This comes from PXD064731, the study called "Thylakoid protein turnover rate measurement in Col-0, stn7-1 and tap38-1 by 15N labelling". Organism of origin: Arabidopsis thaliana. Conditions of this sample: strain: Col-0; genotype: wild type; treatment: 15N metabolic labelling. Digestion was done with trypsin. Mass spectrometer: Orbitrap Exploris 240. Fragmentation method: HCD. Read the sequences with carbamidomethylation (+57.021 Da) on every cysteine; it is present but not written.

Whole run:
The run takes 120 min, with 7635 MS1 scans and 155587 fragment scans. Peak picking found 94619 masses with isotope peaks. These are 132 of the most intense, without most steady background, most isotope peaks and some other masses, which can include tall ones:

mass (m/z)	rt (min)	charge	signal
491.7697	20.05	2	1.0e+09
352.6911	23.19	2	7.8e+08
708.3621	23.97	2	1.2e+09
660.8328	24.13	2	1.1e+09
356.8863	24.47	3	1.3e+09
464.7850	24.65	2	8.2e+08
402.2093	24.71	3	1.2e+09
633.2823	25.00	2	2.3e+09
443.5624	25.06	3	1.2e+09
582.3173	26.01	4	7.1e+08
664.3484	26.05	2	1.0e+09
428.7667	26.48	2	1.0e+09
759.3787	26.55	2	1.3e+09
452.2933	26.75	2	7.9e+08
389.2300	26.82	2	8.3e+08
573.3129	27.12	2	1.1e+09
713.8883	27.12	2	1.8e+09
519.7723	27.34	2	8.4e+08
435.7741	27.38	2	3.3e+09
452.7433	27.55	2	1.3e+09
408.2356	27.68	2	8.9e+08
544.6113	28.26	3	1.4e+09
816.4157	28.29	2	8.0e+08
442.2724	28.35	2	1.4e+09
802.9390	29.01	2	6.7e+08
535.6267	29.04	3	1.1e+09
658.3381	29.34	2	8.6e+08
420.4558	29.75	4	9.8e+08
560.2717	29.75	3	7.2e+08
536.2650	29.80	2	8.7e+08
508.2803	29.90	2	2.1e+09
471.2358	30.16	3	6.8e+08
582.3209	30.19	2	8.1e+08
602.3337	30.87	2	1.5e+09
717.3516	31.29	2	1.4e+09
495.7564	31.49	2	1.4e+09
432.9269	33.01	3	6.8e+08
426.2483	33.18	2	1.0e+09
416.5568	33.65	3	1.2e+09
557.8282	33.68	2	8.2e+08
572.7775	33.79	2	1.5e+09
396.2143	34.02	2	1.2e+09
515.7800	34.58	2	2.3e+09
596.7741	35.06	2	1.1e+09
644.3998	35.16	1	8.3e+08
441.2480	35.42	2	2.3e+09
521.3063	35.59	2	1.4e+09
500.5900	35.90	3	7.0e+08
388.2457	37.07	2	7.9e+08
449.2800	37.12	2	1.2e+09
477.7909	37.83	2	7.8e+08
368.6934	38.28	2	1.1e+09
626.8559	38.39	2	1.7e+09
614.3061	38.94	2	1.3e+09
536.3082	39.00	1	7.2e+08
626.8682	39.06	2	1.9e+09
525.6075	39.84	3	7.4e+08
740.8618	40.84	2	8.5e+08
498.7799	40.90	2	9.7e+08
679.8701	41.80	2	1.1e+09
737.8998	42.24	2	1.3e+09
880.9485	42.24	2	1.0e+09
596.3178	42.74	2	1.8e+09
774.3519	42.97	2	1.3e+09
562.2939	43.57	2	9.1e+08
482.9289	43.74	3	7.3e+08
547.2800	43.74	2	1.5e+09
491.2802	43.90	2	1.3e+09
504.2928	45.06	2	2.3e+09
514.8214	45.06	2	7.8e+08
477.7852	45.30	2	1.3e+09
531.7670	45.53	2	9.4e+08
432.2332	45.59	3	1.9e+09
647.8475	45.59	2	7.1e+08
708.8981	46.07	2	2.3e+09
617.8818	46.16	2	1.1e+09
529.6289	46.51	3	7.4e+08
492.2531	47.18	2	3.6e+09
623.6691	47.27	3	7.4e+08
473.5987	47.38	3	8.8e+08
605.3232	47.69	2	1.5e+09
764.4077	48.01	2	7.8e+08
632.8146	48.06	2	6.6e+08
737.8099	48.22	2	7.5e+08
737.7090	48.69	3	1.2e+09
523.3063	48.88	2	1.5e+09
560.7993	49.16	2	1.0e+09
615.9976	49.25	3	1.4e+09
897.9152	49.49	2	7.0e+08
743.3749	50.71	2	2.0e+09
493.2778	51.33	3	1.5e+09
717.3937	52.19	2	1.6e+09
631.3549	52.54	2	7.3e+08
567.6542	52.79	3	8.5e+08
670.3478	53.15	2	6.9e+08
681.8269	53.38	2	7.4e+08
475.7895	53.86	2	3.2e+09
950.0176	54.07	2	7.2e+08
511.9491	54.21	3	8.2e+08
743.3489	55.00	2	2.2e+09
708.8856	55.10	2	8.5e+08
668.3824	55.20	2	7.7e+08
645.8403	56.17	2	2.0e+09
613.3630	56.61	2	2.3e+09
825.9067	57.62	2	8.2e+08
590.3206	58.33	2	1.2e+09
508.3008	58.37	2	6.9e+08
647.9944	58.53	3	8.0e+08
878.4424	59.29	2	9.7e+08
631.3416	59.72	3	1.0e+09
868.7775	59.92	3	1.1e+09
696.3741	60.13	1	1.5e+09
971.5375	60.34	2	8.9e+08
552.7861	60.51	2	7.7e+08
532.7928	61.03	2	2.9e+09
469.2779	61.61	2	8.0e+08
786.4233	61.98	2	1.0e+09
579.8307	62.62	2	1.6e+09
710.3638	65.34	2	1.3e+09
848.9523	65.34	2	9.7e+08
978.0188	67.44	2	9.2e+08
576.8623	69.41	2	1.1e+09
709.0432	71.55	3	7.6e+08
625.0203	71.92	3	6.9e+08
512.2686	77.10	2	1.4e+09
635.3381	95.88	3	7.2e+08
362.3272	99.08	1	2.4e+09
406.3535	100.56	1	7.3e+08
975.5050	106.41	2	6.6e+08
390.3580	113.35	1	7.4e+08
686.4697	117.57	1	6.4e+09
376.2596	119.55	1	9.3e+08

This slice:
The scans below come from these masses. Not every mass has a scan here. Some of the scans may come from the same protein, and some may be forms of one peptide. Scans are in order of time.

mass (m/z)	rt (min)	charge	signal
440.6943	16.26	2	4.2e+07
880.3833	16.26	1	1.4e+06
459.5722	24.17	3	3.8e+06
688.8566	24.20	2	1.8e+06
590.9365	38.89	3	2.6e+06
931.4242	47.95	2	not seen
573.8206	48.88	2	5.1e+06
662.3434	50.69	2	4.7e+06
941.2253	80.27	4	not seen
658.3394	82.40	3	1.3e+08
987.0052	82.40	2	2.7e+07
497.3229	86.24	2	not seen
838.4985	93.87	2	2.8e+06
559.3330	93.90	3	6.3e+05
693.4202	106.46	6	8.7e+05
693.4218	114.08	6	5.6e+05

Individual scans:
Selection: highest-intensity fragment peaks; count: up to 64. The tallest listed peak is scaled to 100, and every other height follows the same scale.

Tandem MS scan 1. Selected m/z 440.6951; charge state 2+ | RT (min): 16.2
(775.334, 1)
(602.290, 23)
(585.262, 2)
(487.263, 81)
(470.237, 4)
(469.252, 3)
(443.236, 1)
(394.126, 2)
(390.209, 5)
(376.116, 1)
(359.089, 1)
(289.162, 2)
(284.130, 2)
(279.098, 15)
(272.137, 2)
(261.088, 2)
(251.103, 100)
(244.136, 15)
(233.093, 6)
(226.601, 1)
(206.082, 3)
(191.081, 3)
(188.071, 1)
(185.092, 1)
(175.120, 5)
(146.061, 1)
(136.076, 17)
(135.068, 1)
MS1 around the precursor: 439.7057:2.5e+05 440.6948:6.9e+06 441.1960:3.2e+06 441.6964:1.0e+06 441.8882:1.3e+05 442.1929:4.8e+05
Ion assignments:
* 175.12 = y1 +R
* 289.16 = y2 +N
* 390.21 = y3 +T
* 487.26 = y4 +P
* 244.14 = y4 2+
* 602.29 = y5 +D
* 279.10 = b2 +DY
* 394.13 = b3 +D
* 272.14 = y2-NH3
* 469.25 = y4-H2O
* 470.24 = y4-NH3
* 585.26 = y5-NH3
* 261.09 = b2-H2O
* 376.12 = b3-H2O
* 251.10 = a2
* 136.08 = imm. Y
What it could be: {"DYDPTNR": "near certain"}
Protein: Photosystem I P700 chlorophyll a apoprotein A1 (psaA, P56766)

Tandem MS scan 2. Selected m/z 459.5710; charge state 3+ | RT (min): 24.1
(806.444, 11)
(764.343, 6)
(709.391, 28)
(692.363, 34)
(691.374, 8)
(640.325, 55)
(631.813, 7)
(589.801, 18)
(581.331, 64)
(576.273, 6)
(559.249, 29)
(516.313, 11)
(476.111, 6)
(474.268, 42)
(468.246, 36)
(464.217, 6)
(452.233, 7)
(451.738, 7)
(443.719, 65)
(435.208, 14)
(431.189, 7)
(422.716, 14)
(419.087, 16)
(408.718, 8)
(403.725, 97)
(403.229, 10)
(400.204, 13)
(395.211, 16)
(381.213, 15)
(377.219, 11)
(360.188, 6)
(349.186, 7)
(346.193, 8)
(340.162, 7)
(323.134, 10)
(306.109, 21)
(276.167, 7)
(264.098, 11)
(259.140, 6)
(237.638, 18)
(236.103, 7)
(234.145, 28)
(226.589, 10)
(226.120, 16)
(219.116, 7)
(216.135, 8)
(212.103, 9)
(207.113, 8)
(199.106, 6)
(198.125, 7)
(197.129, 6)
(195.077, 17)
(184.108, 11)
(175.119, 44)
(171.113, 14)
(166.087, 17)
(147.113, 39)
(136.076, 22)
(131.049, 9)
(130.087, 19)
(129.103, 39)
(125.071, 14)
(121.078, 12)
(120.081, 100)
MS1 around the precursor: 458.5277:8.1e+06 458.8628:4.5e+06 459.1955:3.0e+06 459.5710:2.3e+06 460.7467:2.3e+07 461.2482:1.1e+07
Ion assignments:
* 175.12 = y1 +R
* 403.23 = y3 +LD
* 516.31 = y4 +L
* 589.80 = y9 2+
* 640.33 = y10 2+ +T
* 199.11 = b2 +PT
* 431.19 = b7 2+
* 631.81 = y10-NH3 2+
* 452.23 = b4-NH3
* 171.11 = a2
* 136.08 = imm. Y
What it could be: {"PTNRYNDLLDR": "near certain"}
Protein: Photosystem I P700 chlorophyll a apoprotein A1 (psaA, P56766)

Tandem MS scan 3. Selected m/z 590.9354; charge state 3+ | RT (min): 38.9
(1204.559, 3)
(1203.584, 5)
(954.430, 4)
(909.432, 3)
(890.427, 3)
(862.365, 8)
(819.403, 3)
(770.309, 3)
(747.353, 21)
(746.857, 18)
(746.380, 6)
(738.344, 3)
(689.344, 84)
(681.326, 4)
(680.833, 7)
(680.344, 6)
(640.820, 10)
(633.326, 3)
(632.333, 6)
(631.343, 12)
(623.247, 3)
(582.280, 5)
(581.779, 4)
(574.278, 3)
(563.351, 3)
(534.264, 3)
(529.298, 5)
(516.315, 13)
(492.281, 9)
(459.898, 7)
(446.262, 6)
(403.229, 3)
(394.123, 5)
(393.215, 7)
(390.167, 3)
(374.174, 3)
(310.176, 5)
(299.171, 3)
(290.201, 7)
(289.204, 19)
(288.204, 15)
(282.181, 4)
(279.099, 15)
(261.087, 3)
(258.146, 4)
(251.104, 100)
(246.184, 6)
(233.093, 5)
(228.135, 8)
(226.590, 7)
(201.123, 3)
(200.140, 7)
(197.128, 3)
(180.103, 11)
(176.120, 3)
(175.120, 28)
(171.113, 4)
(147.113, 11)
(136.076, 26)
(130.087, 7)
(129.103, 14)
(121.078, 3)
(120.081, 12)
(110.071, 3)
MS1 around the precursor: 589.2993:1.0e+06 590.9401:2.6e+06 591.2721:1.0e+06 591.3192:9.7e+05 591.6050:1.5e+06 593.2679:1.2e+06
Compared with scan 2, the neutral mass is about 394.09 Da heavier. Recurring here: that scan's y1, y3 and y4.
Ion assignments:
* 175.12 = y1 +R
* 403.23 = y3 +LD
* 516.32 = y4 +L
* 631.34 = y5 +D
* 909.43 = y7 +YN[+0.9840]
* 640.82 = y10 2+ +TNR
* 689.34 = y11 2+ +P
* 459.90 = y11 3+
* 746.86 = y12 2+ +D
* 279.10 = b2 +DY
* 394.12 = b3 +D
* 862.37 = b7
* 581.78 = y9-NH3 2+
* 680.34 = y11-H2O 2+
* 680.83 = y11-NH3 2+
* 738.34 = y12-NH3 2+
* 261.09 = b2-H2O
* 251.10 = a2
* 136.08 = imm. Y
* 582.28 = y9-NH3 2+ iso1
* 747.35 = y12 2+ iso1
What it could be: {"DYDPTNRYN[+0.9840]DLLDR": "near certain"}
Protein: Photosystem I P700 chlorophyll a apoprotein A1 (psaA, P56766)

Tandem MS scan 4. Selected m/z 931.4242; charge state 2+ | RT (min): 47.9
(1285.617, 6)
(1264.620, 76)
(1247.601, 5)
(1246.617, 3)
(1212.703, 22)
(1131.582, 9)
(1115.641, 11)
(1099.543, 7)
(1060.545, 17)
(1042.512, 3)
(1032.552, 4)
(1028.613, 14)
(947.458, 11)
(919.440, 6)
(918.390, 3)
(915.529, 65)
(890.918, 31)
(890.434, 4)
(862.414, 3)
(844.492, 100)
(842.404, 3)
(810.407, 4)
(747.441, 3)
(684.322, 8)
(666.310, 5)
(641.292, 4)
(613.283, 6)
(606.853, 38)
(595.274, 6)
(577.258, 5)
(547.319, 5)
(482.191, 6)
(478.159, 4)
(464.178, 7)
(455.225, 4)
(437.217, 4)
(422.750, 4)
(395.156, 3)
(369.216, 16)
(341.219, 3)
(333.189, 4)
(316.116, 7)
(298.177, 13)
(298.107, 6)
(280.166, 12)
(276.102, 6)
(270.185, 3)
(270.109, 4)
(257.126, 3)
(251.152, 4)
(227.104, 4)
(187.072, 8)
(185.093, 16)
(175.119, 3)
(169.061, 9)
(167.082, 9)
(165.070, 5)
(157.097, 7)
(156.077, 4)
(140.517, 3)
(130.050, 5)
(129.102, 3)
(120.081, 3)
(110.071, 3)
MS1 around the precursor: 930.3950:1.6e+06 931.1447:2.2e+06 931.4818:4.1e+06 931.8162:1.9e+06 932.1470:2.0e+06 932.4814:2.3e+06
Ion assignments:
* 156.08 = y1 +H
* 257.13 = y2 +T
* 842.40 = y8
* 1042.51 = y10 +SI
* 1099.54 = y11 +G
* 1285.62 = y12 +W
* 276.10 = b2 +M[+15.9949]Q
* 478.16 = b4 +SD
* 110.07 = imm. H
What it could be: {"M[+15.9949]QSDVWGSISDQGVVTH": "likely"}
Protein: Photosystem I P700 chlorophyll a apoprotein A1 (psaA, P56766), if the peptide is right

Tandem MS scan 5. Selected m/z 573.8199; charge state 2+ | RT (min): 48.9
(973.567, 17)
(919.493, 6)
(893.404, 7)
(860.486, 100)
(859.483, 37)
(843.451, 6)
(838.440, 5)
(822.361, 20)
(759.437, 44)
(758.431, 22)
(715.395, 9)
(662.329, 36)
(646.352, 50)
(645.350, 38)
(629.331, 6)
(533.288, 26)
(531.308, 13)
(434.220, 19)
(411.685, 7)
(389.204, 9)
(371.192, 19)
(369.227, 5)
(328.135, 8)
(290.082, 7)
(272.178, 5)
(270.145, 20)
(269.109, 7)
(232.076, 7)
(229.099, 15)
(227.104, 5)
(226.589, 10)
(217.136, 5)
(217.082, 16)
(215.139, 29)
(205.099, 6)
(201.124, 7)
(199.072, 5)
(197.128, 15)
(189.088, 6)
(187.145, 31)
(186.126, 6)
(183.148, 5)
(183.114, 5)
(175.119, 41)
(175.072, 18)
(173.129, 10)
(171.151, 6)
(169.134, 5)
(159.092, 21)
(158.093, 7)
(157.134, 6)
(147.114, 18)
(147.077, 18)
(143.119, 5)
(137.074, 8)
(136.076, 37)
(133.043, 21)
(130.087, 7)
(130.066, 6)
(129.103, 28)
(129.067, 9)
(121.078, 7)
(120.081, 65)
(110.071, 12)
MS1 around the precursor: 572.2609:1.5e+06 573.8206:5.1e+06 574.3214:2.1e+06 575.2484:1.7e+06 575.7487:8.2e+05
Ion assignments:
* 175.12 = y1 +R
* 531.31 = y4 +GWL
* 645.35 = y5 +N
* 758.43 = y6 +I
* 859.48 = y7 +T
* 175.07 = b2 +SS
* 389.20 = b4 +IT
* 158.09 = y1-NH3
* 270.15 = b3-H2O
* 371.19 = b4-H2O
* 147.08 = a2
* 159.09 = imm. W
What it could be: {"SSITINGWLR": "near certain"}
Protein: Photosystem I P700 chlorophyll a apoprotein A1 (psaA, P56766)

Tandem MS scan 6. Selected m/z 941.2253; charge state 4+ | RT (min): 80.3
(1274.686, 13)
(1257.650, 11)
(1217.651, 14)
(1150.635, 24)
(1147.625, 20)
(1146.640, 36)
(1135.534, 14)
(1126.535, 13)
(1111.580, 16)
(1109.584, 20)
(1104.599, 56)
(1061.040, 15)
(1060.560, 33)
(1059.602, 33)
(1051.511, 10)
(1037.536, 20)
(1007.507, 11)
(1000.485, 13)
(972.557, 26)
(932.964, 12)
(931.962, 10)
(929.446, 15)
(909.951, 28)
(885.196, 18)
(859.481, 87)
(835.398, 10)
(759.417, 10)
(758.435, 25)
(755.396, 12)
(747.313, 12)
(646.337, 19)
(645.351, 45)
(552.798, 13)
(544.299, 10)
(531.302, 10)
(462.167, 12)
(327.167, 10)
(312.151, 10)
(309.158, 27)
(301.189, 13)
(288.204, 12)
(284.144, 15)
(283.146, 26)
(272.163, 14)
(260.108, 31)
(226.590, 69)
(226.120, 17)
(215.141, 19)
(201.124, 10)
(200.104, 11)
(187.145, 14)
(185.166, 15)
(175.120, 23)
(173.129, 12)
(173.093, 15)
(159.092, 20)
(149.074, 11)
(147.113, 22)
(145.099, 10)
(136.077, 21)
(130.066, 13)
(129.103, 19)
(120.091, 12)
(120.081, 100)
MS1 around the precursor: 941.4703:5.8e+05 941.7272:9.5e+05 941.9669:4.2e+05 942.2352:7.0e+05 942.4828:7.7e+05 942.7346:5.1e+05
Compared with scan 5, this peptide measures about 2615.25 Da heavier. Recurring here: scan 5's y1, y4, y5, y6 and y7.
Ion assignments:
* 175.12 = y1 +R
* 288.20 = y2 +L
* 531.30 = y4 +GW
* 645.35 = y5 +N
* 758.44 = y6 +I
* 859.48 = y7 +T
* 972.56 = y8 +I
* 1059.60 = y9 +S
* 1146.64 = y10 +S
* 1274.69 = y11 +Q
* 260.11 = b2 +MQ
* 462.17 = b4 +SD
* 747.31 = b6 +VW
* 1135.53 = b22 2+
* 1257.65 = y11-NH3
* 1126.54 = b22-H2O 2+
* 272.16 = int(ITG)
* 120.08 = imm. F
* 159.09 = imm. W
What it could be: {"MQSDVWGSISDQGVVTHITGGNFAQSSITINGWLR": "very likely"}
Protein: Photosystem I P700 chlorophyll a apoprotein A1 (psaA, P56766)

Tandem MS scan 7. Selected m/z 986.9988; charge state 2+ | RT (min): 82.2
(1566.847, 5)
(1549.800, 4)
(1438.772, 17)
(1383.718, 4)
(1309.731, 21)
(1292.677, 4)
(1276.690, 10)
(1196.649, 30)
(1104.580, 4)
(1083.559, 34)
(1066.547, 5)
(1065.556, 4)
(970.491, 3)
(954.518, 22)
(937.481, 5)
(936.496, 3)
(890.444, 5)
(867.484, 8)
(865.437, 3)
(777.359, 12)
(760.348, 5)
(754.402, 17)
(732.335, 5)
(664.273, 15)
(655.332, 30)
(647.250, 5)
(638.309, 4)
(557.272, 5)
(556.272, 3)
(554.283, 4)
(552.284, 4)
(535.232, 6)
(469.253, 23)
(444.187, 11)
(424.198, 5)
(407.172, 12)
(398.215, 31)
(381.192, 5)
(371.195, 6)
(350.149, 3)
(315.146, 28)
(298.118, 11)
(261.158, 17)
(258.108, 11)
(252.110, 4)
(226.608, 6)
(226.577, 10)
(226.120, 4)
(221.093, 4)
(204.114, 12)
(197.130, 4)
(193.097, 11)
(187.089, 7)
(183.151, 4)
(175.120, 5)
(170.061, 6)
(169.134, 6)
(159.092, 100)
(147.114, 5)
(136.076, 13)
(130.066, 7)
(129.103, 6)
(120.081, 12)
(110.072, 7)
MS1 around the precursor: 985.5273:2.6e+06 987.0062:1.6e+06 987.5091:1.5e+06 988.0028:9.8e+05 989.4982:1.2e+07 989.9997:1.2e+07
Ion assignments:
* 147.11 = y1 +K
* 261.16 = y2 +N
* 398.22 = y3 +H
* 469.25 = y4 +A
* 655.33 = y5 +W
* 754.40 = y6 +V
* 867.48 = y7 +I
* 954.52 = y8 +S
* 1083.56 = y9 +E
* 1196.65 = y10 +I
* 1309.73 = y11 +L
* 1438.77 = y12 +E
* 221.09 = b2 +GY
* 407.17 = b3 +W
* 535.23 = b4 +Q
* 664.27 = b5 +E
* 777.36 = b6 +L
* 890.44 = b7 +I
* 129.10 = y1-H2O
* 381.19 = y3-NH3
* 638.31 = y5-NH3
* 1065.56 = y9-H2O
* 1549.80 = y13-NH3
* 647.25 = b5-NH3
* 193.10 = a2
* 252.11 = int(HN)
* 258.11 = int(QE)
* 315.15 = int(WQ)
* 350.15 = int(YW)
* 371.20 = int(QEL)
* 444.19 = int(WQE)
* 557.27 = int(WQEL)
* 110.07 = imm. H
* 136.08 = imm. Y
* 159.09 = imm. W
What it could be: {"GYWQELIESIVWAHNK": "near certain"}
Protein: Photosystem I P700 chlorophyll a apoprotein A1 (psaA, P56766)

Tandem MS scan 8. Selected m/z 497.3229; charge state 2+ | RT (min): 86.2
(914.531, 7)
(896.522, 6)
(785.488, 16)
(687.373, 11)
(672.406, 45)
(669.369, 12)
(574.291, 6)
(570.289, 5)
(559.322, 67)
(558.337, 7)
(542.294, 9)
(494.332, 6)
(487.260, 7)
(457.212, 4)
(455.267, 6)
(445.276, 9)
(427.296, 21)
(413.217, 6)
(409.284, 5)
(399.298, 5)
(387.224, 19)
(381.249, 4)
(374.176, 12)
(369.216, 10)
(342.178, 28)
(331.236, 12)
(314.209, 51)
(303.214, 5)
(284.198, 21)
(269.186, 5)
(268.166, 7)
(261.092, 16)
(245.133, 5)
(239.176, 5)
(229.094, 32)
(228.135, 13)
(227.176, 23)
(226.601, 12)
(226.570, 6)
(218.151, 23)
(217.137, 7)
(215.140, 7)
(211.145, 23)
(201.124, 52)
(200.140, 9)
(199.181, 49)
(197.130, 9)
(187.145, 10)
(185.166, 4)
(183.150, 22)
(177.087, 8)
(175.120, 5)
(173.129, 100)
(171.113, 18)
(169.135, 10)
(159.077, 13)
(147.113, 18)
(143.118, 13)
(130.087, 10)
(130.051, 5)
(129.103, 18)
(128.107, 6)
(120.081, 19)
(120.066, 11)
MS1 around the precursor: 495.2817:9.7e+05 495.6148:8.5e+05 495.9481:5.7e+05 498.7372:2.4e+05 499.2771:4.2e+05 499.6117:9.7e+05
Ion assignments:
* 120.07 = y1 +T
* 177.09 = y2 +G
* 387.22 = y4 +PL
* 171.11 = b2 +VA
* 284.20 = b3 +L
* 494.33 = b5 +LP
* 159.08 = y2-H2O
* 369.22 = y4-H2O
* 143.12 = a2
What it could be: {"VALLPIPLGT": "very likely"}
Protein: Photosystem I P700 chlorophyll a apoprotein A1 (psaA, P56766)

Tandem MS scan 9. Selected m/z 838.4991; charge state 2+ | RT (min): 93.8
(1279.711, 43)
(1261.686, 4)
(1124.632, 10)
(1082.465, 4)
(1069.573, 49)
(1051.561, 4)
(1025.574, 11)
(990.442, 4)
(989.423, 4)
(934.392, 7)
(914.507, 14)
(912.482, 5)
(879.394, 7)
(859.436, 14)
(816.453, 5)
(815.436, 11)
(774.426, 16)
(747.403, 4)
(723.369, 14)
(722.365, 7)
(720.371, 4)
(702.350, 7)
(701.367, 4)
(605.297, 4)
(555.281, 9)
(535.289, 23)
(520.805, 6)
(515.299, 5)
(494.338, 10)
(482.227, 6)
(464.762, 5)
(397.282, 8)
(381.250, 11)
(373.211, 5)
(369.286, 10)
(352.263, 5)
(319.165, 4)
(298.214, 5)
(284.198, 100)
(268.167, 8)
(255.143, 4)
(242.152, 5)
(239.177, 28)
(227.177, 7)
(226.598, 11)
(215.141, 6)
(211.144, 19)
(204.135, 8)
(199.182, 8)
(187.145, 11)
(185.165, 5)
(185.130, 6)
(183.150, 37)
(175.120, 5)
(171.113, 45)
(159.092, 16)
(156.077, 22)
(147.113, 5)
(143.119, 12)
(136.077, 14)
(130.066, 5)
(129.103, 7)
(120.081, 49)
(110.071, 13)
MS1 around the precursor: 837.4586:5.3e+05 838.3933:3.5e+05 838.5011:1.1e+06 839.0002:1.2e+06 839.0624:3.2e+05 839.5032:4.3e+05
Against scan 8, the neutral mass is about 682.35 Da heavier. The peaks in common include that scan's b2, b3 and b5. Shifted by that mass: that scan's y2 to 859.44 (y8 here), y4 to 1069.57 (y10 here).
Ion assignments:
* 156.08 = y1 +H
* 255.14 = y2 +V
* 515.30 = y4 +FL
* 701.37 = y6 +AD
* 859.44 = y8 +GT
* 1069.57 = y10 +PL
* 535.29 = y10 2+
* 1279.71 = y12 +PI
* 171.11 = b2 +VA
* 284.20 = b3 +L
* 397.28 = b4 +L
* 494.34 = b5 +P
* 1051.56 = y10-H2O
* 1261.69 = y12-H2O
* 143.12 = a2
* 369.29 = a4
* 183.15 = int(LP-CO)
* 185.13 = int(AL)
* 199.18 = int(LL-CO)
* 211.14 = int(LP)
* 227.18 = int(LL)
* 268.17 = int(PLG)
* 298.21 = int(ALL)
* 381.25 = int(IPLG)
* 555.28 = int(PLGTAD)
* 110.07 = imm. H
* 120.08 = imm. F
What it could be: {"VALLPIPLGTADFLVH": "near certain"}
Protein: Photosystem I P700 chlorophyll a apoprotein A1 (psaA, P56766)

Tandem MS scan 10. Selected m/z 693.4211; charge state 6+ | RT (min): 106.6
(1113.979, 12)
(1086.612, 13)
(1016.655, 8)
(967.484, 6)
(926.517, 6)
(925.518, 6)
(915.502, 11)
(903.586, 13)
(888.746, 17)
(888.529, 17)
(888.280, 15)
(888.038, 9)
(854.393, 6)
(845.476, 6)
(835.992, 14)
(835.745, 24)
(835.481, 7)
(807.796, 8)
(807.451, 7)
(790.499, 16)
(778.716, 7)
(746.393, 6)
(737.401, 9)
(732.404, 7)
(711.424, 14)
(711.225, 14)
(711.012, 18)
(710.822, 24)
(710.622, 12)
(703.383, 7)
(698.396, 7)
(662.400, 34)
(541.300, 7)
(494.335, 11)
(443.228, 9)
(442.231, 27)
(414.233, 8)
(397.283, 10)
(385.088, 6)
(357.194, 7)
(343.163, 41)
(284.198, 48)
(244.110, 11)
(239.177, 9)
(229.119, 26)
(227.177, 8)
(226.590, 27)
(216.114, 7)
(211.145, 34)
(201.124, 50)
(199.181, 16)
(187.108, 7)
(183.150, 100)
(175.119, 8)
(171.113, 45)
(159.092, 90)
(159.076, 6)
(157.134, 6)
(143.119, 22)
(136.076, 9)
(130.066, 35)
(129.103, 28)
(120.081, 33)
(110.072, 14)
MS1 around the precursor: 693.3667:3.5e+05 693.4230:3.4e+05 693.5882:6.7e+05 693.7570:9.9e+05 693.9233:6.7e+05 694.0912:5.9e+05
Compared with scan 9, the neutral mass is about 2479.50 Da heavier. The peaks in common include that scan's b2, b3, b4 and b5.
Ion assignments:
* 175.12 = y1 +R
* 662.40 = y6
* 790.50 = y7 +K
* 903.59 = y8 +L
* 1016.66 = y9 +L
* 171.11 = b2 +VA
* 284.20 = b3 +L
* 397.28 = b4 +L
* 494.34 = b5 +P
* 143.12 = a2
* 110.07 = imm. H
* 120.08 = imm. F
What it could be: {"VALLPIPLGTADFLVHHIHAFTIHVTVLILLKGVLFAR": "toss-up"}
Protein: Photosystem I P700 chlorophyll a apoprotein A1 (psaA, P56766), if the peptide is right

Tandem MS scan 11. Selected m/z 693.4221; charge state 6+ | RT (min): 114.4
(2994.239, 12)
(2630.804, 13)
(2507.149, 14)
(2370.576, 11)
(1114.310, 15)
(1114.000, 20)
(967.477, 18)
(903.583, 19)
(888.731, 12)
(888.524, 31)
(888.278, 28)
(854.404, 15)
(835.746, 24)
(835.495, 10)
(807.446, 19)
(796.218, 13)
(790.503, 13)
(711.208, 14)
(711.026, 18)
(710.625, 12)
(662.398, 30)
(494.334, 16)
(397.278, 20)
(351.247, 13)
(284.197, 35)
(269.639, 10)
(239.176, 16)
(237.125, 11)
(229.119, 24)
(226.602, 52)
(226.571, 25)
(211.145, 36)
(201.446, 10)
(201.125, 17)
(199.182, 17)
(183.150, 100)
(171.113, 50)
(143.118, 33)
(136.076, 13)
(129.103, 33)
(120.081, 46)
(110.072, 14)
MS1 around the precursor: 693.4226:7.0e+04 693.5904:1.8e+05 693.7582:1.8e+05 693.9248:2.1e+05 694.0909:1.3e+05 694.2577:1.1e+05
Relative to scan 9, the neutral mass is about 2479.51 Da heavier. Recurring here: scan 9's b2, b3, b4 and b5.
Ion assignments:
* 662.40 = y6
* 903.58 = y8 +LK
* 171.11 = b2 +VA
* 284.20 = b3 +L
* 397.28 = b4 +L
* 494.33 = b5 +P
* 143.12 = a2
* 110.07 = imm. H
* 120.08 = imm. F
What it could be: {"VALLPIPLGTADFLVHHIHAFTIHVTVLILLKGVLFAR": "toss-up"}
Protein: Photosystem I P700 chlorophyll a apoprotein A1 (psaA, P56766), if the peptide is right

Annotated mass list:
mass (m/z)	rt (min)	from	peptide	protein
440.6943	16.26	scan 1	DYDPTNR	psaA
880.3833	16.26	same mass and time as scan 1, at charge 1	DYDPTNR	psaA
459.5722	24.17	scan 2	PTNRYNDLLDR	psaA
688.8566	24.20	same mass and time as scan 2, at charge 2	PTNRYNDLLDR	psaA
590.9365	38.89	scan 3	DYDPTNRYN[+0.9840]DLLDR	psaA
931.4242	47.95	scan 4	M[+15.9949]QSDVWGSISDQGVVTH (uncertain)	psaA, if the peptide is right
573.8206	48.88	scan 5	SSITINGWLR	psaA
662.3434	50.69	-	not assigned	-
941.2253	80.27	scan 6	MQSDVWGSISDQGVVTHITGGNFAQSSITINGWLR	psaA
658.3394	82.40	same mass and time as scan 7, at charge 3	GYWQELIESIVWAHNK	psaA
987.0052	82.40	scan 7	GYWQELIESIVWAHNK	psaA
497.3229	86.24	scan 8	VALLPIPLGT	psaA
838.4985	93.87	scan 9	VALLPIPLGTADFLVH	psaA
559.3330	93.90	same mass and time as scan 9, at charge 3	VALLPIPLGTADFLVH	psaA
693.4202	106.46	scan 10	VALLPIPLGTADFLVHHIHAFTIHVTVLILLKGVLFAR (uncertain)	psaA, if the peptide is right
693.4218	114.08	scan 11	VALLPIPLGTADFLVHHIHAFTIHVTVLILLKGVLFAR (uncertain)	psaA, if the peptide is right

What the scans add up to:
- Scans 1, 2, 3, 5, 6, 7, 8 and 9: 8 peptides of Photosystem I P700 chlorophyll a apoprotein A1 (psaA, P56766). These scans cover residues 413-426, 519-534, 612-646 and 690-705 of its 750 residues. Scans 4, 10 and 11 may belong here too.